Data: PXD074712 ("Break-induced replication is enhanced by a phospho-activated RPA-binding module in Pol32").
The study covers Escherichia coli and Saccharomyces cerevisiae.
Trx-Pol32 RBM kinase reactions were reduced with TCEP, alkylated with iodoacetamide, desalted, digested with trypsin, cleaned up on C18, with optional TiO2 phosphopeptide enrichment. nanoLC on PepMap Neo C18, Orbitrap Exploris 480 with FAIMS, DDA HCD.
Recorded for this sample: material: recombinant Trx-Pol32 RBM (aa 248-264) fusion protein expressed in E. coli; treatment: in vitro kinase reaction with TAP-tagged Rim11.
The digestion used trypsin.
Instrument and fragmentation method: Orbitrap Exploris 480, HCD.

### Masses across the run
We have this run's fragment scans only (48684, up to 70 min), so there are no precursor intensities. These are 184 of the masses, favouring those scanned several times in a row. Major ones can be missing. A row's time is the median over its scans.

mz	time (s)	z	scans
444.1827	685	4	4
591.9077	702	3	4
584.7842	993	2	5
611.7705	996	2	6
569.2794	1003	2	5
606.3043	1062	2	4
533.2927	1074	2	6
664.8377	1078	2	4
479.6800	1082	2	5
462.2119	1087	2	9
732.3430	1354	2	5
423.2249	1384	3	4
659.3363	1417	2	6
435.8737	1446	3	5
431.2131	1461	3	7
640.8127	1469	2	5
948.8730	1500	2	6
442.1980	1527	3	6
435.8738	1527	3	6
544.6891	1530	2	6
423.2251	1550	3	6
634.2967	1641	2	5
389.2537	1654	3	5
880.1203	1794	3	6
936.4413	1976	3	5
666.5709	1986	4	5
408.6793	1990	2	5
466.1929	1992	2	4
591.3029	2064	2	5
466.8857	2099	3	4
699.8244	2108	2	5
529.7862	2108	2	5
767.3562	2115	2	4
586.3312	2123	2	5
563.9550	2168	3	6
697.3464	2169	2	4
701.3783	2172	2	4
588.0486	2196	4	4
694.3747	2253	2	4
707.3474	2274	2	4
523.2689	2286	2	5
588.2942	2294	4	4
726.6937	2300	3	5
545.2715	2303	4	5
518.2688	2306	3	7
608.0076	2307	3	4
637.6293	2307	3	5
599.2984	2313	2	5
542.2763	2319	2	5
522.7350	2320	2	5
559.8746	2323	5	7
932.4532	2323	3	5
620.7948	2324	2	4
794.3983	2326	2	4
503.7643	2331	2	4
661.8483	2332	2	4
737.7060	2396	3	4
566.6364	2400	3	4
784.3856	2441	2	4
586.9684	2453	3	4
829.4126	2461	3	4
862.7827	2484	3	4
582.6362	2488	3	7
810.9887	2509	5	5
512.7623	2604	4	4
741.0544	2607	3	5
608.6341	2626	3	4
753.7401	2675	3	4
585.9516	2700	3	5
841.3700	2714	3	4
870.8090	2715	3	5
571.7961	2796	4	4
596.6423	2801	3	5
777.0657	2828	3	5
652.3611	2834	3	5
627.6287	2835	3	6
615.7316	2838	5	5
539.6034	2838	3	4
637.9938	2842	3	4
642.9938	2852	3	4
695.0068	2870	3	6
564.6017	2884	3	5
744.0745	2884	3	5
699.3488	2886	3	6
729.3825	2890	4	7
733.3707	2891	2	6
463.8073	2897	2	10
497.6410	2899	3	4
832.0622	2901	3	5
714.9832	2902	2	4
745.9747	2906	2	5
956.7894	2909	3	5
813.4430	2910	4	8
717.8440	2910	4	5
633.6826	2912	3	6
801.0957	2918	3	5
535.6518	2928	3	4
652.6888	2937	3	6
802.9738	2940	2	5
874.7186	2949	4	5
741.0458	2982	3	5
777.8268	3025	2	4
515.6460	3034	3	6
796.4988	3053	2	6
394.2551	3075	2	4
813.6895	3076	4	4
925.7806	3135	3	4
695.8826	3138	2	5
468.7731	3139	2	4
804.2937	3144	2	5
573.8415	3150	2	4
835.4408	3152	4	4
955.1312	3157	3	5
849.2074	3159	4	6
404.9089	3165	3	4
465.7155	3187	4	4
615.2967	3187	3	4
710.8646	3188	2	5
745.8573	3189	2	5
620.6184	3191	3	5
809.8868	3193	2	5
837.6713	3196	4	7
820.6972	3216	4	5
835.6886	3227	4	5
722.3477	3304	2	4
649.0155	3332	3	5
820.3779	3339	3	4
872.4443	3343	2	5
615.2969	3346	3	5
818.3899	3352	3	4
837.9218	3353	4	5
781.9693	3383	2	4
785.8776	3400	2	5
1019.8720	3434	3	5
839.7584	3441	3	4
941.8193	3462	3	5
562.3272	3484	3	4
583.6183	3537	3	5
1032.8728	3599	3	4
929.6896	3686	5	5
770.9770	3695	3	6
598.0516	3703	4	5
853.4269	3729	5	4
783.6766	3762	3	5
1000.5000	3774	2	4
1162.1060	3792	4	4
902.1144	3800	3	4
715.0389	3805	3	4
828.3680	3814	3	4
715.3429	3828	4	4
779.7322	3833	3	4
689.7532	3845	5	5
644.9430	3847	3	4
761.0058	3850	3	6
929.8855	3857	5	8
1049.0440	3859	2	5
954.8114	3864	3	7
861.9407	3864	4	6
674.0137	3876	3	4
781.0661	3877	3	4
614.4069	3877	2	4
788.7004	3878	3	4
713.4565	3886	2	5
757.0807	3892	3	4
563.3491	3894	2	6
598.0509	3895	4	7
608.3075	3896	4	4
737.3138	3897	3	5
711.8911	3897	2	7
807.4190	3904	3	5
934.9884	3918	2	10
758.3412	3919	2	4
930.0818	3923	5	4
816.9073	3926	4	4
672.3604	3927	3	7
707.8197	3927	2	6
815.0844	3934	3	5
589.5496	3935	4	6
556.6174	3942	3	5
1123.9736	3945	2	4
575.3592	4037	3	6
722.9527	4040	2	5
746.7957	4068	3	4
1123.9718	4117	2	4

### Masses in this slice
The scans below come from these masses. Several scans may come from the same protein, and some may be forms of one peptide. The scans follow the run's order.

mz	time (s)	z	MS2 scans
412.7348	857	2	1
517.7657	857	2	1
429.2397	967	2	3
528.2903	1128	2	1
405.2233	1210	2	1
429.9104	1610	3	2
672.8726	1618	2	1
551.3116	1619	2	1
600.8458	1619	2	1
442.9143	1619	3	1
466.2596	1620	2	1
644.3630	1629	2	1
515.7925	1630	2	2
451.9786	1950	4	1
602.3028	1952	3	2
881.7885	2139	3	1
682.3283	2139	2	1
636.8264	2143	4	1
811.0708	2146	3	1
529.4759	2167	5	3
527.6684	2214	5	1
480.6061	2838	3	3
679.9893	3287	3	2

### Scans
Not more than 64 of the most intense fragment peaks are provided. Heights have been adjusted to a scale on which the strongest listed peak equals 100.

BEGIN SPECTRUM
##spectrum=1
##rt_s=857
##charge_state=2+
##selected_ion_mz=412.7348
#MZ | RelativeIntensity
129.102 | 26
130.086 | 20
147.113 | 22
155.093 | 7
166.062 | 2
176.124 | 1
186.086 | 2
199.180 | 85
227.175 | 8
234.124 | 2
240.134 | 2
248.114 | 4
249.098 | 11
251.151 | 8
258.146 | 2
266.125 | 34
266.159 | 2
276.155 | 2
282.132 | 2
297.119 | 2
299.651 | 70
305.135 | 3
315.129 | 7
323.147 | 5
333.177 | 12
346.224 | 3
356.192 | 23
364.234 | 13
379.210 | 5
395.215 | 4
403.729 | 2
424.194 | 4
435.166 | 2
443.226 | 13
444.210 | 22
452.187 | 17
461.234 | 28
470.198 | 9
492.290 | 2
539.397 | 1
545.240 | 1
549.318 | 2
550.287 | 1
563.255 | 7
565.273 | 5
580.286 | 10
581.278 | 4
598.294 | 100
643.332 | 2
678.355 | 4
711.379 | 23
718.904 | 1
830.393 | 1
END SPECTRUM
Proposed sequence: LIHQGEK
Confidence: 0.99
From: cAMP-activated global transcriptional regulator CRP (crp, P0ACK0)
Explained peaks: 129.102 -> y(1)-H2O, 130.086 -> y(1)-NH3, 147.113 -> y(1), 186.086 -> internal QG, 199.180 -> a(2), 227.175 -> b(2), 251.151 -> internal IH, 258.146 -> y(2)-H2O, 266.125 -> internal HQ, 276.155 -> y(2), 297.119 -> internal QGE-H2O, 299.651 -> y(5)²⁺, 315.129 -> internal QGE, 323.147 -> internal HQG, 333.177 -> y(3), 346.224 -> b(3)-H2O, 356.192 -> y(6)²⁺, 364.234 -> b(3), 379.210 -> internal IHQ, 403.729 -> precursor-H2O²⁺, 443.226 -> y(4)-H2O, 444.210 -> y(4)-NH3, 452.187 -> internal HQGE, 461.234 -> y(4), 492.290 -> b(4), 549.318 -> b(5), 580.286 -> y(5)-H2O, 598.294 -> y(5), 678.355 -> b(6), 711.379 -> y(6)

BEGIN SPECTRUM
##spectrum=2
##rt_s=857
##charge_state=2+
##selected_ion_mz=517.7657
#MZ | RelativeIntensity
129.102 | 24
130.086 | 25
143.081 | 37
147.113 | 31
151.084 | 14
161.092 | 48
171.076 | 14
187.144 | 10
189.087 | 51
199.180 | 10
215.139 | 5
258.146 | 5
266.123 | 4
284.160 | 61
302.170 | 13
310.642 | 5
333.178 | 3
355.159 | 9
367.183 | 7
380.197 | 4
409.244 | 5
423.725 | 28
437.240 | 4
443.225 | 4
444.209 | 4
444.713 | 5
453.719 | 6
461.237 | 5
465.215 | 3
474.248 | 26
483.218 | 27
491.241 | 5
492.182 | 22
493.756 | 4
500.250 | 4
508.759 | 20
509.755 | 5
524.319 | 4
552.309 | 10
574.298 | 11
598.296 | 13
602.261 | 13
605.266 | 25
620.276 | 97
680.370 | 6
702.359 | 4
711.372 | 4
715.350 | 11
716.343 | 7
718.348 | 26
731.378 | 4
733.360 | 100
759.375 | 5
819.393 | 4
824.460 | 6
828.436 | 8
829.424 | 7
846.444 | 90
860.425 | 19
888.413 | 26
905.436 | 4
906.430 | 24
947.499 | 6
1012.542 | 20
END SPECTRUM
Proposed sequence: no peptide assigned

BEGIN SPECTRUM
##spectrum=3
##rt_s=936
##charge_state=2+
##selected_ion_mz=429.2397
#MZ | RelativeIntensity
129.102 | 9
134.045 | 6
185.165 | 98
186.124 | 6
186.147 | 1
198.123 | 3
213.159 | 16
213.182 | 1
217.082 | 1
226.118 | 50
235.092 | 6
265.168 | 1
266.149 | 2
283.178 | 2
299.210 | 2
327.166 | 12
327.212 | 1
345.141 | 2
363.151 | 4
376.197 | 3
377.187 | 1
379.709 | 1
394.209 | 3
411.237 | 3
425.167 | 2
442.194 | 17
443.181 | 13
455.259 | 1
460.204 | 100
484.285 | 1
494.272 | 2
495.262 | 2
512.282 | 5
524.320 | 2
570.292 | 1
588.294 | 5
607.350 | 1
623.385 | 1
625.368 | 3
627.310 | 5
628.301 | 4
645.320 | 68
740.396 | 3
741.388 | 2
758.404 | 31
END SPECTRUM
Proposed sequence: VLGKPQTD
Confidence: 0.99
From: cAMP-activated global transcriptional regulator CRP (crp, P0ACK0)
Explained peaks: 134.045 -> y(1), 185.165 -> a(2), 186.124 -> internal GK, 198.123 -> internal PQ-CO, 213.159 -> b(2), 217.082 -> y(2)-H2O, 226.118 -> internal PQ, 235.092 -> y(2), 283.178 -> internal GKP, 299.210 -> internal LGK, 327.166 -> internal PQT, 345.141 -> y(3)-H2O, 363.151 -> y(3), 379.709 -> y(7)²⁺, 411.237 -> internal GKPQ, 442.194 -> y(4)-H2O, 443.181 -> y(4)-NH3, 455.259 -> internal KPQT, 460.204 -> y(4), 570.292 -> y(5)-H2O, 588.294 -> y(5), 623.385 -> b(6), 627.310 -> y(6)-H2O, 645.320 -> y(6), 740.396 -> y(7)-H2O, 758.404 -> y(7)

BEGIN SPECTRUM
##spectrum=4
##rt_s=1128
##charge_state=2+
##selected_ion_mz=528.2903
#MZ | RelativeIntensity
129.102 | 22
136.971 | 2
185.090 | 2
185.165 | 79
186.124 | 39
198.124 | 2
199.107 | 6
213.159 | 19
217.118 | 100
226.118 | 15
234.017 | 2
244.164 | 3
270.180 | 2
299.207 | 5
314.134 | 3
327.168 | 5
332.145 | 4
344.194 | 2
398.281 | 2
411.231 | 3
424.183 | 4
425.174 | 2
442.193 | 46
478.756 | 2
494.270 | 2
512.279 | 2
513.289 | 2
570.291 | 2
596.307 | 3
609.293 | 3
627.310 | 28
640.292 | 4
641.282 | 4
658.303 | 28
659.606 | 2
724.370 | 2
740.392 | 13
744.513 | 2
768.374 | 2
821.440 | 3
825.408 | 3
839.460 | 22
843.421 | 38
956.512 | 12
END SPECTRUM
Against scan 3, the neutral mass is about 198.10 Da heavier. The peaks in common include scan 3's b(2). Shifted by that mass, divided by the ion's charge: that scan's y(1) to 332.145 (y(3) here), y(4) to 658.303 (y(6) here), y(6) to 843.421 (y(8) here), y(7) to 956.512 (y(9) here), y(7)²⁺ to 478.756 (y(9)²⁺ here).
Proposed sequence: VLGKPQTDPT
Confidence: 0.99
From: cAMP-activated global transcriptional regulator CRP (crp, P0ACK0)
Explained peaks: 185.165 -> a(2), 186.124 -> internal GK, 198.124 -> internal PQ-CO, 199.107 -> y(2)-H2O, 213.159 -> b(2), 217.118 -> y(2), 226.118 -> internal PQ, 270.180 -> b(3), 299.207 -> internal LGK, 314.134 -> y(3)-H2O, 327.168 -> internal PQT, 332.145 -> y(3), 411.231 -> b(8)-H2O²⁺, 442.193 -> internal PQTD, 478.756 -> y(9)²⁺, 640.292 -> y(6)-H2O, 641.282 -> y(6)-NH3, 658.303 -> y(6), 825.408 -> y(8)-H2O, 839.460 -> b(8), 843.421 -> y(8), 956.512 -> y(9)

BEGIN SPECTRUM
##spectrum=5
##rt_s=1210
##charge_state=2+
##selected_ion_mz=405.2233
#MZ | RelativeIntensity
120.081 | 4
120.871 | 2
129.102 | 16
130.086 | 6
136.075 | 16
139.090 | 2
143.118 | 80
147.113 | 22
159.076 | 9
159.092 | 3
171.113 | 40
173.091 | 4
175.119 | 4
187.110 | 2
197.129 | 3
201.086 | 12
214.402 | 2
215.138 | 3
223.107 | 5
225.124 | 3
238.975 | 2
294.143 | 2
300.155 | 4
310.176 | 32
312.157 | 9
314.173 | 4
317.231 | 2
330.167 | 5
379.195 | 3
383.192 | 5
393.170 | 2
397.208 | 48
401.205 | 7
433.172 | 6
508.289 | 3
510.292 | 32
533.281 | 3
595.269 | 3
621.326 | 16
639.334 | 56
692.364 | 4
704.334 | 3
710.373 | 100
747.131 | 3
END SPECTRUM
Proposed sequence: VAEISYK
Confidence: 0.99
From: cAMP-activated global transcriptional regulator CRP (crp, P0ACK0)
Explained peaks: 129.102 -> y(1)-H2O, 130.086 -> y(1)-NH3, 136.075 -> imm Y, 143.118 -> a(2), 147.113 -> y(1), 171.113 -> b(2), 173.091 -> internal AE-CO, 201.086 -> internal AE, 300.155 -> b(3), 310.176 -> y(2), 312.157 -> internal EIS-H2O, 314.173 -> internal AEI, 330.167 -> internal EIS, 379.195 -> y(3)-H2O, 397.208 -> y(3), 401.205 -> internal AEIS, 510.292 -> y(4), 621.326 -> y(5)-H2O, 639.334 -> y(5), 692.364 -> y(6)-H2O, 710.373 -> y(6)

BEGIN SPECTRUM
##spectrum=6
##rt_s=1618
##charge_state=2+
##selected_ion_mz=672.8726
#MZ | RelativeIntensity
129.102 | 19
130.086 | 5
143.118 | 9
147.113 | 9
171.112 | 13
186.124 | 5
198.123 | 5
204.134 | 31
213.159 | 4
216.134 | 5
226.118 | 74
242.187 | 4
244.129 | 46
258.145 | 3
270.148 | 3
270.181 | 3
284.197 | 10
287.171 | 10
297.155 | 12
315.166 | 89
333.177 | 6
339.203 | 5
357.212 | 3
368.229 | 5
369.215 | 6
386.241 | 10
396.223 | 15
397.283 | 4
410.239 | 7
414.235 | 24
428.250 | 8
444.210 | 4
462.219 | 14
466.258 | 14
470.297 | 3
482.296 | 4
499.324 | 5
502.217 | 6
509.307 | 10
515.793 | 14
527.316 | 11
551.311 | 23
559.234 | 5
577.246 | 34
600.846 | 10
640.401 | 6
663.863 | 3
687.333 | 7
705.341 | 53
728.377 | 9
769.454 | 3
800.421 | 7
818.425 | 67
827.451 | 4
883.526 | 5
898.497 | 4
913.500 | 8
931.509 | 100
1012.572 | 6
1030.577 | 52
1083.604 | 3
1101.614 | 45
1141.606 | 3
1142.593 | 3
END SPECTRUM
Proposed sequence: GSVAVLIKDEEGK
Confidence: 0.99
From: cAMP-activated global transcriptional regulator CRP (crp, P0ACK0)
Explained peaks: 129.102 -> y(1)-H2O, 130.086 -> y(1)-NH3, 143.118 -> internal VA-CO, 147.113 -> y(1), 171.112 -> internal VA, 186.124 -> y(2)-H2O, 204.134 -> y(2), 213.159 -> internal VL, 216.134 -> a(3), 226.118 -> b(3)-H2O, 242.187 -> internal IK, 244.129 -> b(3), 258.145 -> internal SVA, 270.181 -> internal VAV, 284.197 -> internal AVL, 287.171 -> a(4), 297.155 -> b(4)-H2O, 315.166 -> b(4), 333.177 -> y(3), 357.212 -> internal IKD, 386.241 -> a(5), 396.223 -> b(5)-H2O, 397.283 -> internal AVLI, 414.235 -> b(5), 444.210 -> y(4)-H2O, 462.219 -> y(4), 466.258 -> y(8)²⁺, 470.297 -> internal LIKD, 499.324 -> a(6), 502.217 -> internal KDEE, 509.307 -> b(6)-H2O, 515.793 -> y(9)²⁺, 527.316 -> b(6), 551.311 -> y(10)²⁺, 559.234 -> y(5)-H2O, 577.246 -> y(5), 600.846 -> y(11)²⁺, 640.401 -> b(7), 663.863 -> precursor-H2O²⁺, 687.333 -> y(6)-H2O, 705.341 -> y(6), 800.421 -> y(7)-H2O, 818.425 -> y(7), 883.526 -> b(9), 913.500 -> y(8)-H2O, 931.509 -> y(8), 1012.572 -> b(10), 1030.577 -> y(9), 1083.604 -> y(10)-H2O, 1101.614 -> y(10), 1141.606 -> b(11)

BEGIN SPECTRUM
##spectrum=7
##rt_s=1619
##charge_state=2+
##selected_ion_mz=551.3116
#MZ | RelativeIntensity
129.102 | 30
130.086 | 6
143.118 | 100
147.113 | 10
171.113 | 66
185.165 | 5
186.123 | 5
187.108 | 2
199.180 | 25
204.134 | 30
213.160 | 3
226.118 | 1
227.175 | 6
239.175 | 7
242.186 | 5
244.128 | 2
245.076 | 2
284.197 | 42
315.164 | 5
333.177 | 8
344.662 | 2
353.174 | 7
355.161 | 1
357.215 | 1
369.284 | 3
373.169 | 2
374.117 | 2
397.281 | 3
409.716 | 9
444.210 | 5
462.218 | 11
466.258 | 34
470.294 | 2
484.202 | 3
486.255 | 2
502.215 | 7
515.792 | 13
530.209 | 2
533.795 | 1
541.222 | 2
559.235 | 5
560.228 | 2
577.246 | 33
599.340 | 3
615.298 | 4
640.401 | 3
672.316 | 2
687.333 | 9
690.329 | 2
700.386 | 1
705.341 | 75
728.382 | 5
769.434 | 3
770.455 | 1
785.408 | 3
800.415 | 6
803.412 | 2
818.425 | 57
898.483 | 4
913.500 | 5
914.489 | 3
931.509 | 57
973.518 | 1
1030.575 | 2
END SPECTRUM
Compared with scan 6, the neutral mass is about 243.12 Da lighter. Shared peaks include scan 6's y(4), y(5), y(6), y(7), y(8), y(8)²⁺, y(9) and y(9)²⁺. Moved by the same mass: that scan's b(5) to 171.113 (b(2) here), b(6) to 284.197 (b(3) here), b(7) to 397.281 (b(4) here), b(9) to 640.401 (b(6) here), b(11) to 898.483 (b(8) here).
Proposed sequence: AVLIKDEEGK
Confidence: 0.99
From: cAMP-activated global transcriptional regulator CRP (crp, P0ACK0)
Explained peaks: 129.102 -> y(1)-H2O, 130.086 -> y(1)-NH3, 143.118 -> a(2), 147.113 -> y(1), 171.113 -> b(2), 185.165 -> internal VL-CO, 186.123 -> y(2)-H2O, 187.108 -> y(2)-NH3, 199.180 -> internal LI-CO, 204.134 -> y(2), 213.160 -> internal VL, 227.175 -> internal LI, 242.186 -> internal IK, 244.128 -> internal KD, 245.076 -> internal DE, 284.197 -> b(3), 315.164 -> y(3)-H2O, 333.177 -> y(3), 344.662 -> y(6)-NH3²⁺, 353.174 -> y(6)²⁺, 355.161 -> internal KDE-H2O, 357.215 -> internal IKD, 369.284 -> a(4), 373.169 -> internal KDE, 374.117 -> internal DEE, 397.281 -> b(4), 409.716 -> y(7)²⁺, 444.210 -> y(4)-H2O, 462.218 -> y(4), 466.258 -> y(8)²⁺, 470.294 -> internal LIKD, 486.255 -> internal IKDE, 502.215 -> internal KDEE, 515.792 -> y(9)²⁺, 559.235 -> y(5)-H2O, 577.246 -> y(5), 640.401 -> b(6), 687.333 -> y(6)-H2O, 705.341 -> y(6), 800.415 -> y(7)-H2O, 818.425 -> y(7), 898.483 -> b(8), 913.500 -> y(8)-H2O, 914.489 -> y(8)-NH3, 931.509 -> y(8), 1030.575 -> y(9)

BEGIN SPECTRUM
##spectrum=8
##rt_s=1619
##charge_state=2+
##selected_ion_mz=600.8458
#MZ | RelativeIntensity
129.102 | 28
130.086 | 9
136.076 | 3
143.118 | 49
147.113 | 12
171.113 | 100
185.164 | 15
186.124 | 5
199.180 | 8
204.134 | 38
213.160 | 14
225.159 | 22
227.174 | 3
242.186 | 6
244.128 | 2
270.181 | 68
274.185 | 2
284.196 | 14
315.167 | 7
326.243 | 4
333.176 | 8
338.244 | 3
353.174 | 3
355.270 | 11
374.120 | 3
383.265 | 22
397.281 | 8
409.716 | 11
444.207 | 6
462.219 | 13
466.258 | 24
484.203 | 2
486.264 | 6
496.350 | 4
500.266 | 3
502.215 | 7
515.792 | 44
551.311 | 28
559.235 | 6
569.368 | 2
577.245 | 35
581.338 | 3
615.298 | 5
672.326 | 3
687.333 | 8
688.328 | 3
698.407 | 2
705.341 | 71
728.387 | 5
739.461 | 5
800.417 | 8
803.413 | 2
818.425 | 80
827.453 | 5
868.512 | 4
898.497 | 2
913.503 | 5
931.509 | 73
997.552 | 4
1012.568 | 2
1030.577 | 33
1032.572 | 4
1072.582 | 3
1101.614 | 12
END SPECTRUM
Against scan 7, this peptide measures about 99.07 Da heavier. Shared peaks include scan 7's y(6), y(6)²⁺, y(7), y(7)²⁺, y(8), y(8)²⁺, y(9) and y(9)²⁺. Shifted by that mass: scan 7's b(2) to 270.181 (b(3) here), b(3) to 383.265 (b(4) here), b(4) to 496.350 (b(5) here), b(8) to 997.552 (b(9) here).
Proposed sequence: VAVLIKDEEGK
Confidence: 0.99
From: cAMP-activated global transcriptional regulator CRP (crp, P0ACK0)
Explained peaks: 129.102 -> y(1)-H2O, 130.086 -> y(1)-NH3, 143.118 -> a(2), 147.113 -> y(1), 171.113 -> b(2), 185.164 -> internal VL-CO, 186.124 -> y(2)-H2O, 199.180 -> internal LI-CO, 204.134 -> y(2), 213.160 -> internal VL, 227.174 -> internal LI, 242.186 -> a(3), 244.128 -> internal KD, 270.181 -> b(3), 284.196 -> internal AVL, 315.167 -> y(3)-H2O, 326.243 -> internal VLI, 333.176 -> y(3), 353.174 -> y(6)²⁺, 355.270 -> a(4), 374.120 -> internal DEE, 383.265 -> b(4), 397.281 -> internal AVLI, 409.716 -> y(7)²⁺, 444.207 -> y(4)-H2O, 462.219 -> y(4), 466.258 -> y(8)²⁺, 496.350 -> b(5), 502.215 -> internal KDEE, 515.792 -> y(9)²⁺, 551.311 -> y(10)²⁺, 559.235 -> y(5)-H2O, 577.245 -> y(5), 687.333 -> y(6)-H2O, 705.341 -> y(6), 800.417 -> y(7)-H2O, 818.425 -> y(7), 868.512 -> b(8), 913.503 -> y(8)-H2O, 931.509 -> y(8), 997.552 -> b(9), 1012.568 -> y(9)-H2O, 1030.577 -> y(9), 1101.614 -> y(10)

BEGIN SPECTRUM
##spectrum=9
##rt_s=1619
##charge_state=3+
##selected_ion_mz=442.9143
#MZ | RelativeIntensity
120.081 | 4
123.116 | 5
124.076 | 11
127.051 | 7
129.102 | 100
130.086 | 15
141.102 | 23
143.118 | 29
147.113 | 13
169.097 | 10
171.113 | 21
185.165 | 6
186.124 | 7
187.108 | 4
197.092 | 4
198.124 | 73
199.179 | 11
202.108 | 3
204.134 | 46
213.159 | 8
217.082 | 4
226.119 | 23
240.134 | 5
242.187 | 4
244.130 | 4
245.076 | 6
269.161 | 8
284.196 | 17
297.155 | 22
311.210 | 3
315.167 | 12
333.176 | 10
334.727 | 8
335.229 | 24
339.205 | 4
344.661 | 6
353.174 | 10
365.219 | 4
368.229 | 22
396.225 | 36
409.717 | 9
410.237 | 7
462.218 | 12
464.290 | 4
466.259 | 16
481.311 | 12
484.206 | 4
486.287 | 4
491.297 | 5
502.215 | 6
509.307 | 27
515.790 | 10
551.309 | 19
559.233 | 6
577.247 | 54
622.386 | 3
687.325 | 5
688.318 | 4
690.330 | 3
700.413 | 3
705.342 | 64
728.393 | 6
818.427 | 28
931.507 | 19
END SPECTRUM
Compared with scan 6, the neutral mass is about 18.01 Da lighter. The peaks in common include that scan's y(4), y(5), y(6), y(7), y(8), y(8)²⁺, y(9)²⁺ and y(10)²⁺. Moved by the same mass: scan 6's b(3) to 226.119, b(4) to 297.155, b(5) to 396.225, b(6) to 509.307, b(7) to 622.386.
Proposed sequence: GS[Dehydrated]VAVLIKDEEGK
Confidence: 0.85
Competing matches: another sequence or form 0.15
From: cAMP-activated global transcriptional regulator CRP (crp, P0ACK0)
Explained peaks: 127.051 -> b(2), 129.102 -> y(1)-H2O, 130.086 -> y(1)-NH3, 141.102 -> internal S[Dehydrated]V-CO, 143.118 -> internal VA-CO, 147.113 -> y(1), 169.097 -> internal S[Dehydrated]V, 171.113 -> internal VA, 185.165 -> internal VL-CO, 186.124 -> y(2)-H2O, 187.108 -> y(2)-NH3, 198.124 -> a(3), 204.134 -> y(2), 213.159 -> internal VL, 217.082 -> internal DE-CO, 226.119 -> b(3), 240.134 -> internal S[Dehydrated]VA, 242.187 -> internal IK, 244.130 -> internal KD, 245.076 -> internal DE, 269.161 -> a(4), 284.196 -> internal AVL, 297.155 -> b(4), 315.167 -> y(3)-H2O, 333.176 -> y(3), 339.205 -> internal S[Dehydrated]VAV, 344.661 -> y(6)-NH3²⁺, 353.174 -> y(6)²⁺, 368.229 -> a(5), 396.225 -> b(5), 409.717 -> y(7)²⁺, 462.218 -> y(4), 466.259 -> y(8)²⁺, 481.311 -> a(6), 491.297 -> b(6)-H2O, 502.215 -> internal KDEE, 509.307 -> b(6), 515.790 -> y(9)²⁺, 551.309 -> y(10)²⁺, 559.233 -> y(5)-H2O, 577.247 -> y(5), 622.386 -> b(7), 687.325 -> y(6)-H2O, 688.318 -> y(6)-NH3, 705.342 -> y(6), 818.427 -> y(7), 931.507 -> y(8)

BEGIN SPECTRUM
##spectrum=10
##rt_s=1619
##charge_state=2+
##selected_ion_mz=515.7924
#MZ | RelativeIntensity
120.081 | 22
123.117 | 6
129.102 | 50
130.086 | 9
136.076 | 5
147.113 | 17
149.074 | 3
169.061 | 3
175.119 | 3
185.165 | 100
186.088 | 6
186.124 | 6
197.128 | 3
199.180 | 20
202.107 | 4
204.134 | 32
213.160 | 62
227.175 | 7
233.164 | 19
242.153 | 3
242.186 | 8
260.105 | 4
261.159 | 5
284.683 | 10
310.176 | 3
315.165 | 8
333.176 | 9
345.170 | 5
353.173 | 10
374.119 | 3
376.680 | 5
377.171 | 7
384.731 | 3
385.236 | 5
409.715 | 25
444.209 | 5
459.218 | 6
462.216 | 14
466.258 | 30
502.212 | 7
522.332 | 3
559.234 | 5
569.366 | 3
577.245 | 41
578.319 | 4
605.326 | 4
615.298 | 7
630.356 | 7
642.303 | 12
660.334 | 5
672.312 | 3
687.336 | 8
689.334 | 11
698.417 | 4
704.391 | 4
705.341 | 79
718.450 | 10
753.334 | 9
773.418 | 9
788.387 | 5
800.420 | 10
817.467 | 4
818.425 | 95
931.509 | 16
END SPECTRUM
Compared with scan 7, the neutral mass is about 71.04 Da lighter. Shared peaks include that scan's y(4), y(5), y(6), y(6)²⁺, y(7), y(7)²⁺, y(8) and y(8)²⁺. Shifted by that mass: scan 7's b(3) to 213.160 (b(2) here), b(6) to 569.366 (b(5) here).
Proposed sequence: VLIKDEEGK
Confidence: 0.99
From: cAMP-activated global transcriptional regulator CRP (crp, P0ACK0)
Explained peaks: 129.102 -> y(1)-H2O, 130.086 -> y(1)-NH3, 147.113 -> y(1), 185.165 -> a(2), 186.124 -> y(2)-H2O, 199.180 -> internal LI-CO, 204.134 -> y(2), 213.160 -> b(2), 227.175 -> internal LI, 242.186 -> internal IK, 315.165 -> y(3)-H2O, 333.176 -> y(3), 353.173 -> y(6)²⁺, 374.119 -> internal DEE, 409.715 -> y(7)²⁺, 444.209 -> y(4)-H2O, 462.216 -> y(4), 466.258 -> y(8)²⁺, 502.212 -> internal KDEE, 559.234 -> y(5)-H2O, 569.366 -> b(5), 577.245 -> y(5), 687.336 -> y(6)-H2O, 705.341 -> y(6), 800.420 -> y(7)-H2O, 818.425 -> y(7), 931.509 -> y(8)

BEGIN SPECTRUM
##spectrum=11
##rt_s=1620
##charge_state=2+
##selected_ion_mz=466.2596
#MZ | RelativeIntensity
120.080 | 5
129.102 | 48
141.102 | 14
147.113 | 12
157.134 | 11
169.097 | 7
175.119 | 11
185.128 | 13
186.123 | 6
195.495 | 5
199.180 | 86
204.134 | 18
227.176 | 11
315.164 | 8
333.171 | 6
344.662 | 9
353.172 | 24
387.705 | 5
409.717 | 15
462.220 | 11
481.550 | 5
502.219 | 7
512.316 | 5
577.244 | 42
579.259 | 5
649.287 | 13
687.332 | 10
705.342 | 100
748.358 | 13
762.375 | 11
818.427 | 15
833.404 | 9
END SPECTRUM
Compared with scan 10, the neutral mass is about 99.07 Da lighter. The peaks in common include scan 10's y(1), y(2), y(4), y(5), y(6), y(6)²⁺, y(7) and y(7)²⁺.
Proposed sequence: LIKDEEGK
Confidence: 0.99
From: cAMP-activated global transcriptional regulator CRP (crp, P0ACK0)
Explained peaks: 129.102 -> y(1)-H2O, 147.113 -> y(1), 186.123 -> y(2)-H2O, 199.180 -> a(2), 204.134 -> y(2), 227.176 -> b(2), 315.164 -> y(3)-H2O, 344.662 -> y(6)-NH3²⁺, 353.172 -> y(6)²⁺, 409.717 -> y(7)²⁺, 462.220 -> y(4), 577.244 -> y(5), 687.332 -> y(6)-H2O, 705.342 -> y(6), 818.427 -> y(7)

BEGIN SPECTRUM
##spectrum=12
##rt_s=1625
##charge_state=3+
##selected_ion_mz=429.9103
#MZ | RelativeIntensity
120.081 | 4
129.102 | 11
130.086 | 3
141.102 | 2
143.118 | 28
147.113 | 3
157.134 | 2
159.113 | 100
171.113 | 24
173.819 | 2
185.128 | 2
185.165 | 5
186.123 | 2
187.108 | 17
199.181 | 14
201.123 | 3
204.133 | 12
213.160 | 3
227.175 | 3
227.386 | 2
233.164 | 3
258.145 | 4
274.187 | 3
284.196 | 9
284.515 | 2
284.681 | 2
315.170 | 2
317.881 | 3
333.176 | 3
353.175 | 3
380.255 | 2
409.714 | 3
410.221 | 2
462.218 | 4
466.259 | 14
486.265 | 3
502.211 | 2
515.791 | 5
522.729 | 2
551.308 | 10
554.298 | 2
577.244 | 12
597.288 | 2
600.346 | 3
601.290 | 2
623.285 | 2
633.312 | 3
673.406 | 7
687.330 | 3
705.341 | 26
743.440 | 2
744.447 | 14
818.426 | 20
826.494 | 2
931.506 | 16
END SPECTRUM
Compared with scan 6, this peptide measures about 57.02 Da lighter. The peaks in common include that scan's y(4), y(5), y(6), y(7), y(8), y(8)²⁺, y(9)²⁺ and y(10)²⁺. Shifted by that mass: that scan's b(3) to 187.108 (b(2) here), b(4) to 258.145 (b(3) here), b(9) to 826.494 (b(8) here).
Proposed sequence: SVAVLIKDEEGK
Confidence: 0.99
From: cAMP-activated global transcriptional regulator CRP (crp, P0ACK0)
Explained peaks: 129.102 -> y(1)-H2O, 130.086 -> y(1)-NH3, 143.118 -> internal VA-CO, 147.113 -> y(1), 159.113 -> a(2), 171.113 -> internal VA, 185.165 -> internal VL-CO, 186.123 -> y(2)-H2O, 187.108 -> b(2), 199.181 -> internal LI-CO, 204.133 -> y(2), 213.160 -> internal VL, 227.175 -> internal LI, 258.145 -> b(3), 284.196 -> internal AVL, 315.170 -> y(3)-H2O, 333.176 -> y(3), 353.175 -> y(6)²⁺, 409.714 -> y(7)²⁺, 462.218 -> y(4), 466.259 -> y(8)²⁺, 502.211 -> internal KDEE, 515.791 -> y(9)²⁺, 551.308 -> y(10)²⁺, 577.244 -> y(5), 687.330 -> y(6)-H2O, 705.341 -> y(6), 818.426 -> y(7), 826.494 -> b(8), 931.506 -> y(8)

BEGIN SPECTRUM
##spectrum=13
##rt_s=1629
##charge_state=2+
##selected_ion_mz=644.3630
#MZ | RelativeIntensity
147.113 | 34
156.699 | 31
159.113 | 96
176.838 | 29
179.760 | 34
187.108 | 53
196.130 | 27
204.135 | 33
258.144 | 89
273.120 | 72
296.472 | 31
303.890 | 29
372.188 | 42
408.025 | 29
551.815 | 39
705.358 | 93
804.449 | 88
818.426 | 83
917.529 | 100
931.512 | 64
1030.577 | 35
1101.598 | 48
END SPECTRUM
The same neutral mass as scan 12, at another charge and at about the same time. Recurring here: scan 12's b(2), b(3), y(1), y(2), y(7) and y(8).
Proposed sequence: SVAVLIKDEEGK
Confidence: 0.99
From: cAMP-activated global transcriptional regulator CRP (crp, P0ACK0)
Explained peaks: 147.113 -> y(1), 159.113 -> a(2), 187.108 -> b(2), 204.135 -> y(2), 258.144 -> b(3), 818.426 -> y(7), 931.512 -> y(8), 1030.577 -> y(9)

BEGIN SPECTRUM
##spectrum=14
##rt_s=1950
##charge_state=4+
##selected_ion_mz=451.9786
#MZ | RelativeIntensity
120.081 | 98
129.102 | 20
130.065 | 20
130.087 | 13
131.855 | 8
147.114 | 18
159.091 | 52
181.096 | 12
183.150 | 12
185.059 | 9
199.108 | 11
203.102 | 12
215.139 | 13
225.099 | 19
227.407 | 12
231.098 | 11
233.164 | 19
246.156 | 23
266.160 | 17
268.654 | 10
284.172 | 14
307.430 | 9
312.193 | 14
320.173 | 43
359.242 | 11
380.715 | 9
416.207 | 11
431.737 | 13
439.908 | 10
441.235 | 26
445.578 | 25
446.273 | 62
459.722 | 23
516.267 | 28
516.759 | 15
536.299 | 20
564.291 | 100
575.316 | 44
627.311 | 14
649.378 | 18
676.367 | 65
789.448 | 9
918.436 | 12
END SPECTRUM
Proposed sequence: PTLEWFLSHC[Carbamidomethyl]HIHK
Confidence: 0.99
From: cAMP-activated global transcriptional regulator CRP (crp, P0ACK0)
Explained peaks: 120.081 -> imm F, 129.102 -> y(1)-H2O, 130.087 -> y(1)-NH3, 147.114 -> y(1), 159.091 -> imm W, 181.096 -> b(2)-H2O, 199.108 -> b(2), 266.160 -> y(2)-H2O, 284.172 -> y(2), 312.193 -> b(3), 416.207 -> y(6)²⁺, 441.235 -> b(4), 459.722 -> y(7)²⁺, 516.267 -> y(8)²⁺, 627.311 -> b(5), 918.436 -> y(7)

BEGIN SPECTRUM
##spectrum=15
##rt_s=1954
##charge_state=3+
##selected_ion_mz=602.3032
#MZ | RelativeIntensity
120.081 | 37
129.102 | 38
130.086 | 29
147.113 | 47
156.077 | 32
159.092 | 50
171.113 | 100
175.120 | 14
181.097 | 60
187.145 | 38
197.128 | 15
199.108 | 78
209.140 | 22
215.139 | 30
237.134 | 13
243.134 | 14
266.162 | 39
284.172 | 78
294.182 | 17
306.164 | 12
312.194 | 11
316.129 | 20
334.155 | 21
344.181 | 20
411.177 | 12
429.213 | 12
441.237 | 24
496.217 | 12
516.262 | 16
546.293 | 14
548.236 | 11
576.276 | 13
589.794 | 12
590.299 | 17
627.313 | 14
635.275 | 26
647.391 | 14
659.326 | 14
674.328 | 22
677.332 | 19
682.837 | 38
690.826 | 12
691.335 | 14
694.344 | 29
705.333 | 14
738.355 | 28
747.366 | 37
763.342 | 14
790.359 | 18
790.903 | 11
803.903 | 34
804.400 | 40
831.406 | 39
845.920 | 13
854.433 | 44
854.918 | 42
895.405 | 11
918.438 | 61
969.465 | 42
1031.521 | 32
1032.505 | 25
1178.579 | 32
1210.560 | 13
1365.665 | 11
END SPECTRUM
Same neutral mass as scan 14, at another charge and at about the same time. Recurring here: scan 14's b(2), b(3), b(4), b(5), y(1), y(2), y(7) and y(8)²⁺.
Proposed sequence: PTLEWFLSHC[Carbamidomethyl]HIHK
Confidence: 0.99
From: cAMP-activated global transcriptional regulator CRP (crp, P0ACK0)
Explained peaks: 120.081 -> imm F, 129.102 -> y(1)-H2O, 130.086 -> y(1)-NH3, 147.113 -> y(1), 159.092 -> imm W, 171.113 -> a(2), 181.097 -> b(2)-H2O, 187.145 -> internal TL-CO, 197.128 -> internal TL-H2O, 199.108 -> b(2), 215.139 -> internal TL, 243.134 -> internal LE, 266.162 -> y(2)-H2O, 284.172 -> y(2), 294.182 -> b(3)-H2O, 312.194 -> b(3), 316.129 -> internal EW, 334.155 -> internal WF, 344.181 -> internal TLE, 429.213 -> internal LEW, 441.237 -> b(4), 516.262 -> y(8)²⁺, 548.236 -> internal HC[Carbamidomethyl]HI, 589.794 -> y(9)²⁺, 627.313 -> b(5), 674.328 -> y(10)-NH3²⁺, 682.837 -> y(10)²⁺, 694.344 -> y(5), 738.355 -> y(11)-H2O²⁺, 747.366 -> y(11)²⁺, 803.903 -> y(12)²⁺, 804.400 -> y(12)²⁺ 13C, 831.406 -> y(6), 845.920 -> y(13)-NH3²⁺, 854.433 -> y(13)²⁺, 918.438 -> y(7), 1031.521 -> y(8), 1178.579 -> y(9)

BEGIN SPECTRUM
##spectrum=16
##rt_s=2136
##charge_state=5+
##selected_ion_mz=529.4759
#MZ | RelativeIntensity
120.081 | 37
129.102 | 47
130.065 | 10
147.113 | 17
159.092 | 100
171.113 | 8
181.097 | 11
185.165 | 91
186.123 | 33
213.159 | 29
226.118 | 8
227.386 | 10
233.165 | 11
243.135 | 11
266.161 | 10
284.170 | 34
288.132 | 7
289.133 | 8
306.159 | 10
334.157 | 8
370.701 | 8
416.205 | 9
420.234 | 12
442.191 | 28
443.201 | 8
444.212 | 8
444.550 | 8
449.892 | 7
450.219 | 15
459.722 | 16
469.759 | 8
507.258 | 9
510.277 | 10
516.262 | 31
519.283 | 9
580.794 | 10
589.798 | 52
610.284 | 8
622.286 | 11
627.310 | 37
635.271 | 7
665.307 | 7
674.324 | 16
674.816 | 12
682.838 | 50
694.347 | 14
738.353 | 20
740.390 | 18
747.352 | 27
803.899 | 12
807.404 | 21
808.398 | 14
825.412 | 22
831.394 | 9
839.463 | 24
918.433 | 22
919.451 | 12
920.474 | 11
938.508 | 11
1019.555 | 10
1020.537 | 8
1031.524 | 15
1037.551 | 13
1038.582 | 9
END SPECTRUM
Compared with scan 15, this peptide measures about 838.46 Da heavier. Recurring here: scan 15's y(6), y(7), y(8), y(8)²⁺, y(9)²⁺, y(10)²⁺, y(11)²⁺ and y(12)²⁺. Moved by the same mass: that scan's b(2) to 1037.551 (b(10) here).
Proposed sequence: VLGKPQTDPTLEWFLSHC[Carbamidomethyl]HIHK
Confidence: 0.99
From: cAMP-activated global transcriptional regulator CRP (crp, P0ACK0)
Explained peaks: 120.081 -> imm F, 129.102 -> y(1)-H2O, 147.113 -> y(1), 159.092 -> imm W, 171.113 -> internal LG, 185.165 -> a(2), 186.123 -> internal GK, 213.159 -> b(2), 226.118 -> internal PQ, 243.135 -> internal LE, 266.161 -> y(2)-H2O, 284.170 -> y(2), 416.205 -> y(6)²⁺, 420.234 -> b(8)²⁺, 442.191 -> internal PQTD, 459.722 -> y(7)²⁺, 507.258 -> y(8)-H2O²⁺, 510.277 -> b(10)-H2O²⁺, 516.262 -> y(8)²⁺, 519.283 -> b(10)²⁺, 580.794 -> y(9)-H2O²⁺, 589.798 -> y(9)²⁺, 627.310 -> internal PTLEW, 674.324 -> y(16)³⁺, 682.838 -> y(10)²⁺, 694.347 -> y(5), 738.353 -> y(11)-H2O²⁺, 747.352 -> y(11)²⁺, 803.899 -> y(12)²⁺, 831.394 -> y(6), 839.463 -> b(8), 918.433 -> y(7), 1019.555 -> b(10)-H2O, 1020.537 -> b(10)-NH3, 1031.524 -> y(8), 1037.551 -> b(10)

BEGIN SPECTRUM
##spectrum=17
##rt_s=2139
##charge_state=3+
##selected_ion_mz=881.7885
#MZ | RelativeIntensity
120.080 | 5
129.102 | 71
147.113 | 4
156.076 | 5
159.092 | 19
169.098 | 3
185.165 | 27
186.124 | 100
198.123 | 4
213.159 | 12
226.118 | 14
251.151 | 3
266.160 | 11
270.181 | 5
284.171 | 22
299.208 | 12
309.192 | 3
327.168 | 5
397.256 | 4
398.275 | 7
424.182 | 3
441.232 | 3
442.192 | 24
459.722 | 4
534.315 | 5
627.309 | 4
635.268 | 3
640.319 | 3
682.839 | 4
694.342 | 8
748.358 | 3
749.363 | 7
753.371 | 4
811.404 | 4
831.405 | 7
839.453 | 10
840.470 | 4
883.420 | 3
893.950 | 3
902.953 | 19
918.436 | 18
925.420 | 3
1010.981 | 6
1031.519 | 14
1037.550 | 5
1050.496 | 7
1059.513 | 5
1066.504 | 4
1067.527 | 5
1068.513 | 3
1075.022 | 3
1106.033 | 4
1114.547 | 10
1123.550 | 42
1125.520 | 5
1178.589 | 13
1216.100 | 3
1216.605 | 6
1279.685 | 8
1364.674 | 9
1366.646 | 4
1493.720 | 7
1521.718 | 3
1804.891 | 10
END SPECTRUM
Same neutral mass as scan 16, at another charge and at about the same time. Shared peaks include scan 16's y(1), y(2), y(5), y(6), y(7), y(7)²⁺, y(8) and y(10)²⁺.
Proposed sequence: VLGKPQTDPTLEWFLSHC[Carbamidomethyl]HIHK
Confidence: 0.99
From: cAMP-activated global transcriptional regulator CRP (crp, P0ACK0)
Explained peaks: 120.080 -> imm F, 129.102 -> y(1)-H2O, 147.113 -> y(1), 159.092 -> imm W, 185.165 -> a(2), 186.124 -> internal GK, 198.123 -> internal PQ-CO, 213.159 -> b(2), 226.118 -> internal PQ, 251.151 -> internal HI, 266.160 -> y(2)-H2O, 270.181 -> b(3), 284.171 -> y(2), 299.208 -> internal LGK, 327.168 -> internal PQT, 397.256 -> y(3), 398.275 -> b(4), 441.232 -> internal PTLE, 442.192 -> internal PQTD, 459.722 -> y(7)²⁺, 534.315 -> y(4), 627.309 -> internal PTLEW, 682.839 -> y(10)²⁺, 694.342 -> y(5), 831.405 -> y(6), 839.453 -> b(8), 893.950 -> y(14)-H2O²⁺, 902.953 -> y(14)²⁺, 918.436 -> y(7), 1010.981 -> y(16)²⁺, 1031.519 -> y(8), 1037.550 -> b(10), 1066.504 -> y(17)-NH3²⁺, 1075.022 -> y(17)²⁺, 1114.547 -> y(18)-H2O²⁺, 1123.550 -> y(18)²⁺, 1178.589 -> y(9), 1216.100 -> y(20)²⁺, 1216.605 -> y(20)²⁺ 13C, 1279.685 -> b(12), 1364.674 -> y(10), 1493.720 -> y(11), 1804.891 -> y(14)

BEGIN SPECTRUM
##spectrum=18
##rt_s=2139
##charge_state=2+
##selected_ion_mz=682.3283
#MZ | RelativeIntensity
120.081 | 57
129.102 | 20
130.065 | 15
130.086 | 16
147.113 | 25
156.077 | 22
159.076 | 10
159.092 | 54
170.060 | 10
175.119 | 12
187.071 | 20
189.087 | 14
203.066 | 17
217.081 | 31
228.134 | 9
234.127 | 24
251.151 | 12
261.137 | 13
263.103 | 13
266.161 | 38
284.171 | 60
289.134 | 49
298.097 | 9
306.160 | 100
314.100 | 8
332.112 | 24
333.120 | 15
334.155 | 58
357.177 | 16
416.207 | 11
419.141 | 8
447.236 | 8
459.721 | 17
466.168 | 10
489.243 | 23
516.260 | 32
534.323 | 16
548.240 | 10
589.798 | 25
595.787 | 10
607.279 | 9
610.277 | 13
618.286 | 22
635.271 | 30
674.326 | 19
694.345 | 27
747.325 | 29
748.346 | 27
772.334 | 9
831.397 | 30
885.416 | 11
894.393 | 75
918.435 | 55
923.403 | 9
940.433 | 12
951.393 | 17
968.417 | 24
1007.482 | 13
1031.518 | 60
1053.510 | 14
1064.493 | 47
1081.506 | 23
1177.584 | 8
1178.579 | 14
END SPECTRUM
Proposed sequence: GELGLFEEGQER
Confidence: 0.99
From: cAMP-activated global transcriptional regulator CRP (crp, P0ACK0)
Explained peaks: 120.081 -> imm F, 159.076 -> a(2), 175.119 -> y(1), 187.071 -> b(2), 357.177 -> b(4), 489.243 -> y(4), 618.286 -> y(5), 747.325 -> y(6), 894.393 -> y(7), 1007.482 -> y(8), 1064.493 -> y(9), 1177.584 -> y(10)

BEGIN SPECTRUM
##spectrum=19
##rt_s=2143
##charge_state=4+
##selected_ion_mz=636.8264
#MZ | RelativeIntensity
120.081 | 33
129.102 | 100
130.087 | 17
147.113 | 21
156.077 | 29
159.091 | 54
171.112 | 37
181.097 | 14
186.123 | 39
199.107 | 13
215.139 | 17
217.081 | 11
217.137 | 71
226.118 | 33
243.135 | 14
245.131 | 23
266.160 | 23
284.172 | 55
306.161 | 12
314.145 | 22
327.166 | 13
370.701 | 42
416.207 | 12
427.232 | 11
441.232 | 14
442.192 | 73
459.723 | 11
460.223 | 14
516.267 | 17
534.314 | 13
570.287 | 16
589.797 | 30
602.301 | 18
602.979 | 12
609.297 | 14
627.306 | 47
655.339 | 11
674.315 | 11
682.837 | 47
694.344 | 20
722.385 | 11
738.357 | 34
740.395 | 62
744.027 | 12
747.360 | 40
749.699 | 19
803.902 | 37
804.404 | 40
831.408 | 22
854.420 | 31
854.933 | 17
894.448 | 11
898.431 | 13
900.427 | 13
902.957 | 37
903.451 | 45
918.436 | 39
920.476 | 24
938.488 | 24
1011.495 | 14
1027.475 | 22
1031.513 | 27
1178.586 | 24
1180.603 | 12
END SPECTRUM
Against scan 16, this peptide measures about 99.07 Da lighter. Shared peaks include scan 16's y(7), y(7)²⁺, y(8), y(8)²⁺, y(9)²⁺, y(10)²⁺, y(11)²⁺ and y(12)²⁺. Moved by the same mass, divided by the ion's charge: that scan's b(8) to 740.395 (b(7) here), b(8)²⁺ to 370.701 (b(7)²⁺ here), b(10) to 938.488 (b(9) here).
Proposed sequence: LGKPQTDPTLEWFLSHC[Carbamidomethyl]HIHK
Confidence: 0.99
From: cAMP-activated global transcriptional regulator CRP (crp, P0ACK0)
Explained peaks: 120.081 -> imm F, 129.102 -> y(1)-H2O, 130.087 -> y(1)-NH3, 147.113 -> y(1), 159.091 -> imm W, 171.112 -> b(2), 181.097 -> internal PT-H2O, 186.123 -> internal GK, 199.107 -> internal PT, 215.139 -> internal TL, 217.081 -> internal TD, 226.118 -> internal PQ, 243.135 -> internal LE, 266.160 -> y(2)-H2O, 284.172 -> y(2), 327.166 -> internal PQT, 370.701 -> b(7)²⁺, 416.207 -> y(6)²⁺, 441.232 -> internal PTLE, 442.192 -> internal PQTD, 459.723 -> y(7)²⁺, 516.267 -> y(8)²⁺, 534.314 -> y(4), 589.797 -> y(9)²⁺, 602.301 -> y(14)³⁺, 682.837 -> y(10)²⁺, 694.344 -> y(5), 722.385 -> b(7)-H2O, 738.357 -> y(11)-H2O²⁺, 740.395 -> b(7), 747.360 -> y(11)²⁺, 803.902 -> y(12)²⁺, 804.404 -> y(12)²⁺ 13C, 831.408 -> y(6), 854.420 -> y(13)²⁺, 894.448 -> y(14)-NH3²⁺, 900.427 -> y(7)-H2O, 902.957 -> y(14)²⁺, 918.436 -> y(7), 920.476 -> b(9)-H2O, 938.488 -> b(9), 1031.513 -> y(8), 1178.586 -> y(9), 1180.603 -> b(11)

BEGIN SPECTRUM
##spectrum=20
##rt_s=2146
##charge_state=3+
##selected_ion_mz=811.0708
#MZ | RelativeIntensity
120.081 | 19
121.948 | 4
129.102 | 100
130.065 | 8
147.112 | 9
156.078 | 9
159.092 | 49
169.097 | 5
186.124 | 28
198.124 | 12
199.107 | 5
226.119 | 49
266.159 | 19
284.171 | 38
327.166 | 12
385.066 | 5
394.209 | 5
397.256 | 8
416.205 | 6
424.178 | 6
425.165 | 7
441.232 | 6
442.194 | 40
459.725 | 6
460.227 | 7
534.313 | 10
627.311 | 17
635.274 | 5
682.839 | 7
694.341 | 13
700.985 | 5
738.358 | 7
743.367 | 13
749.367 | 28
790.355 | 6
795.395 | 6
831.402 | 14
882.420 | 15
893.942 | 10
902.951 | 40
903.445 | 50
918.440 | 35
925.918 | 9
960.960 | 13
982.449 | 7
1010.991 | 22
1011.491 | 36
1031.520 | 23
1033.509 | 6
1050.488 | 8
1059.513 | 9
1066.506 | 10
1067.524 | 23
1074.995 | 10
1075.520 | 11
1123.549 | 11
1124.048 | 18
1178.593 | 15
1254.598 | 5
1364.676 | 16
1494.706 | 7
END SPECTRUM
Relative to scan 19, this peptide measures about 113.09 Da lighter. Recurring here: that scan's y(6), y(6)²⁺, y(7), y(7)²⁺, y(8), y(9), y(10)²⁺ and y(14)²⁺. Shifted by that mass: that scan's b(7) to 627.311 (b(6) here), b(11) to 1067.524 (b(10) here).
Proposed sequence: GKPQTDPTLEWFLSHC[Carbamidomethyl]HIHK
Confidence: 0.99
From: cAMP-activated global transcriptional regulator CRP (crp, P0ACK0)
Explained peaks: 120.081 -> imm F, 129.102 -> y(1)-H2O, 147.112 -> y(1), 159.092 -> imm W, 169.097 -> b(2)-NH3, 186.124 -> b(2), 198.124 -> internal PQ-CO, 199.107 -> internal PT, 226.119 -> internal PQ, 284.171 -> y(2), 327.166 -> internal PQT, 394.209 -> b(4)-NH3, 397.256 -> y(3), 416.205 -> y(6)²⁺, 441.232 -> internal PTLE, 442.194 -> internal PQTD, 459.725 -> y(7)²⁺, 534.313 -> y(4), 627.311 -> b(6), 682.839 -> y(10)²⁺, 694.341 -> y(5), 738.358 -> y(11)-H2O²⁺, 749.367 -> y(18)³⁺, 795.395 -> y(12)-NH3²⁺, 831.402 -> y(6), 893.942 -> y(14)-H2O²⁺, 902.951 -> y(14)²⁺, 903.445 -> y(14)²⁺ 13C, 918.440 -> y(7), 1010.991 -> y(16)²⁺, 1011.491 -> y(16)²⁺ 13C, 1031.520 -> y(8), 1066.506 -> y(17)-NH3²⁺, 1067.524 -> b(10), 1123.549 -> y(18)²⁺, 1124.048 -> y(18)²⁺ 13C, 1178.593 -> y(9), 1364.676 -> y(10)

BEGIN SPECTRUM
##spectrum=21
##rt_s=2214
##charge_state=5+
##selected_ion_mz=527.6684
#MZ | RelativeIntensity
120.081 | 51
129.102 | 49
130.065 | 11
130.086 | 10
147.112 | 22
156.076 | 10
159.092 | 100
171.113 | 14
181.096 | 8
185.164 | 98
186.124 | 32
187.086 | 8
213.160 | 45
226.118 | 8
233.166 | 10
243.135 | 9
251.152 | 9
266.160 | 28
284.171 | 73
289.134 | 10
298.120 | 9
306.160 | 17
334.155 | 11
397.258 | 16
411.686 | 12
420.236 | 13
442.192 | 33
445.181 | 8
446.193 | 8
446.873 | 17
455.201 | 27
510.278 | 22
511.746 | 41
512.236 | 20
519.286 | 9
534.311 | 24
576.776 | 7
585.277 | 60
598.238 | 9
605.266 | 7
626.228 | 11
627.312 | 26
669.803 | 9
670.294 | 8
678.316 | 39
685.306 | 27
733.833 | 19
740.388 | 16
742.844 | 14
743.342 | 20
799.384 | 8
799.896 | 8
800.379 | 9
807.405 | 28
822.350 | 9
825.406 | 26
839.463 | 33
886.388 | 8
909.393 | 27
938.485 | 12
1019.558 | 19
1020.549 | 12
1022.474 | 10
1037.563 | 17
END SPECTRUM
Against scan 16, the neutral mass is about 9.04 Da lighter. The peaks in common include scan 16's b(2), b(8), b(8)²⁺, b(10), b(10)²⁺, y(1) and y(2). Moved by the same mass, divided by the ion's charge: that scan's y(5) to 685.306, y(6)²⁺ to 411.686, y(7) to 909.393, y(7)²⁺ to 455.201, y(8) to 1022.474.
Proposed sequence: VLGKPQTDPTLEWFLSHC[Trioxidation]HIHK
Confidence: 0.90
From: cAMP-activated global transcriptional regulator CRP (crp, P0ACK0)
Explained peaks: 120.081 -> imm F, 129.102 -> y(1)-H2O, 130.086 -> y(1)-NH3, 147.112 -> y(1), 159.092 -> imm W, 171.113 -> internal LG, 185.164 -> a(2), 186.124 -> internal GK, 213.160 -> b(2), 226.118 -> internal PQ, 243.135 -> internal LE, 251.152 -> internal HI, 266.160 -> y(2)-H2O, 284.171 -> y(2), 306.160 -> internal WF-CO, 334.155 -> internal WF, 397.258 -> y(3), 411.686 -> y(6)²⁺, 420.236 -> b(8)²⁺, 442.192 -> internal PQTD, 446.193 -> y(7)-H2O²⁺, 455.201 -> y(7)²⁺, 510.278 -> b(10)-H2O²⁺, 511.746 -> y(8)²⁺, 519.286 -> b(10)²⁺, 534.311 -> y(4), 576.776 -> y(9)-NH3²⁺, 585.277 -> y(9)²⁺, 627.312 -> internal PTLEW, 669.803 -> y(10)-NH3²⁺, 678.316 -> y(10)²⁺, 685.306 -> y(5), 733.833 -> y(11)-H2O²⁺, 742.844 -> y(11)²⁺, 743.342 -> y(11)²⁺ 13C, 799.384 -> y(12)²⁺, 839.463 -> b(8), 909.393 -> y(7), 1019.558 -> b(10)-H2O, 1020.549 -> b(10)-NH3, 1022.474 -> y(8), 1037.563 -> b(10)

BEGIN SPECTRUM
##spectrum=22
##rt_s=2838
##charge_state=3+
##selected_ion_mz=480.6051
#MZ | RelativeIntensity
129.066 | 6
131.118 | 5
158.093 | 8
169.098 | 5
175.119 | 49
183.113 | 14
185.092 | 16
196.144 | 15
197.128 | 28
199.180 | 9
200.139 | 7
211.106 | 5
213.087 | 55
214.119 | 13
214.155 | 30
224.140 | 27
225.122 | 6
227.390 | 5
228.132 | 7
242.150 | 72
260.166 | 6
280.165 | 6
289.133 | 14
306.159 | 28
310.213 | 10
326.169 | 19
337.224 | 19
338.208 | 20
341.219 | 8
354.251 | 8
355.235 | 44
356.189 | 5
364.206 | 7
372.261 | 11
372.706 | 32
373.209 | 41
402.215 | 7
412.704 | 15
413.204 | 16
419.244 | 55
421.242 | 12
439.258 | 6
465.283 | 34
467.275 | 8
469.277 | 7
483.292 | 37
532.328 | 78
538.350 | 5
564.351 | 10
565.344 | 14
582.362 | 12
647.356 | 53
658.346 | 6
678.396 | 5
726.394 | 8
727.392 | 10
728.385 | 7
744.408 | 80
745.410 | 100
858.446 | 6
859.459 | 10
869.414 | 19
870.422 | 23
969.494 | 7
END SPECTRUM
Proposed sequence: QLIQVNPDILMR
Confidence: 0.99
From: cAMP-activated global transcriptional regulator CRP (crp, P0ACK0)
Explained peaks: 158.093 -> y(1)-NH3, 175.119 -> y(1), 185.092 -> internal PD-CO, 200.139 -> internal QV-CO, 213.087 -> internal PD, 214.119 -> internal VN, 214.155 -> a(2), 224.140 -> b(2)-H2O, 225.122 -> b(2)-NH3, 228.132 -> internal QV, 242.150 -> b(2), 289.133 -> y(2)-NH3, 306.159 -> y(2), 326.169 -> internal PDI, 337.224 -> b(3)-H2O, 338.208 -> b(3)-NH3, 341.219 -> internal IQV, 355.235 -> b(3), 372.706 -> y(6)²⁺, 402.215 -> y(3)-NH3, 419.244 -> y(3), 439.258 -> internal PDIL, 465.283 -> b(4)-H2O, 483.292 -> b(4), 532.328 -> y(4), 564.351 -> b(5)-H2O, 582.362 -> b(5), 647.356 -> y(5), 678.396 -> b(6)-H2O, 726.394 -> y(6)-H2O, 744.408 -> y(6), 858.446 -> y(7)

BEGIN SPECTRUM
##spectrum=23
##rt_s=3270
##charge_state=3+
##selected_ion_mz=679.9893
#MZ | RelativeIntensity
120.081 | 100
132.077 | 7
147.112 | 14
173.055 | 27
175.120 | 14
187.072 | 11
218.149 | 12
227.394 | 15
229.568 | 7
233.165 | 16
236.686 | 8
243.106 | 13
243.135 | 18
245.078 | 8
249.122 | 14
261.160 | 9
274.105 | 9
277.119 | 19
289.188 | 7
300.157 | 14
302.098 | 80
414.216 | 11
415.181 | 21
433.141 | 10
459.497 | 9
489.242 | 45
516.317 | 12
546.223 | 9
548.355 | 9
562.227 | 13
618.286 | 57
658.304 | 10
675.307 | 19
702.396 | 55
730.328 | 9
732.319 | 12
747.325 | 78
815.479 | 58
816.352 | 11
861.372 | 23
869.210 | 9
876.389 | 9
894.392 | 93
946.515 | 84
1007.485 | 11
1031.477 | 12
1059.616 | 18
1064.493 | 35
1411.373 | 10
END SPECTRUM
Compared with scan 18, the neutral mass is about 674.30 Da heavier. The peaks in common include scan 18's y(1), y(4), y(5), y(6), y(7), y(8) and y(9). Moved by the same mass: scan 18's b(2) to 861.372 (b(8) here), b(4) to 1031.477 (b(10) here).
Proposed sequence: NQGDFIGELGLFEEGQER
Confidence: 0.99
From: cAMP-activated global transcriptional regulator CRP (crp, P0ACK0)
Explained peaks: 120.081 -> imm F, 173.055 -> internal GD, 175.120 -> y(1), 187.072 -> internal GE, 233.165 -> internal FI-CO, 243.106 -> b(2), 243.135 -> internal EL, 249.122 -> internal FE-CO, 261.160 -> internal FI, 277.119 -> internal FE, 300.157 -> internal IGE, 414.216 -> y(3)-H2O, 489.242 -> y(4), 562.227 -> b(5), 618.286 -> y(5), 675.307 -> b(6), 732.319 -> b(7), 747.325 -> y(6), 861.372 -> b(8), 876.389 -> y(7)-H2O, 894.392 -> y(7), 1007.485 -> y(8), 1031.477 -> b(10), 1064.493 -> y(9)

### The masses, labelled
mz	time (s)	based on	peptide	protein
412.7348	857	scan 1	LIHQGEK	crp
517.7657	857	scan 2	unassigned	-
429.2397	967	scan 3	VLGKPQTD	crp
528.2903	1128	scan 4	VLGKPQTDPT	crp
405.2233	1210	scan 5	VAEISYK	crp
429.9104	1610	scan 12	SVAVLIKDEEGK	crp
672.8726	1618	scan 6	GSVAVLIKDEEGK	crp
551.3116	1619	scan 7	AVLIKDEEGK	crp
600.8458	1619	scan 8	VAVLIKDEEGK	crp
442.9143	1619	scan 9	GS[Dehydrated]VAVLIKDEEGK	crp
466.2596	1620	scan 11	LIKDEEGK	crp
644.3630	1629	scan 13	SVAVLIKDEEGK	crp
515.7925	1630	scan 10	VLIKDEEGK	crp
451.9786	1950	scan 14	PTLEWFLSHC[Carbamidomethyl]HIHK	crp
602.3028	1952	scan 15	PTLEWFLSHC[Carbamidomethyl]HIHK	crp
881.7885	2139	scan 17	VLGKPQTDPTLEWFLSHC[Carbamidomethyl]HIHK	crp
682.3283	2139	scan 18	GELGLFEEGQER	crp
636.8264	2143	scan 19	LGKPQTDPTLEWFLSHC[Carbamidomethyl]HIHK	crp
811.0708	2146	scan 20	GKPQTDPTLEWFLSHC[Carbamidomethyl]HIHK	crp
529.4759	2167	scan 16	VLGKPQTDPTLEWFLSHC[Carbamidomethyl]HIHK	crp
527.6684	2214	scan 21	VLGKPQTDPTLEWFLSHC[Trioxidation]HIHK	crp
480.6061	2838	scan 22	QLIQVNPDILMR	crp
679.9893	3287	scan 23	NQGDFIGELGLFEEGQER	crp

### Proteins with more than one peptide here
- Scans 1, 3, 4, 5, 6, 7, 8, 9, 10, 11, 12, 13, 14, 15, 16, 17, 18, 19, 20, 21, 22 and 23: 17 peptides of cAMP-activated global transcriptional regulator CRP (crp, P0ACK0). These scans cover residues 2-23, 30-36, 46-58, 66-83, 95-101 and 105-116 of its 210 residues.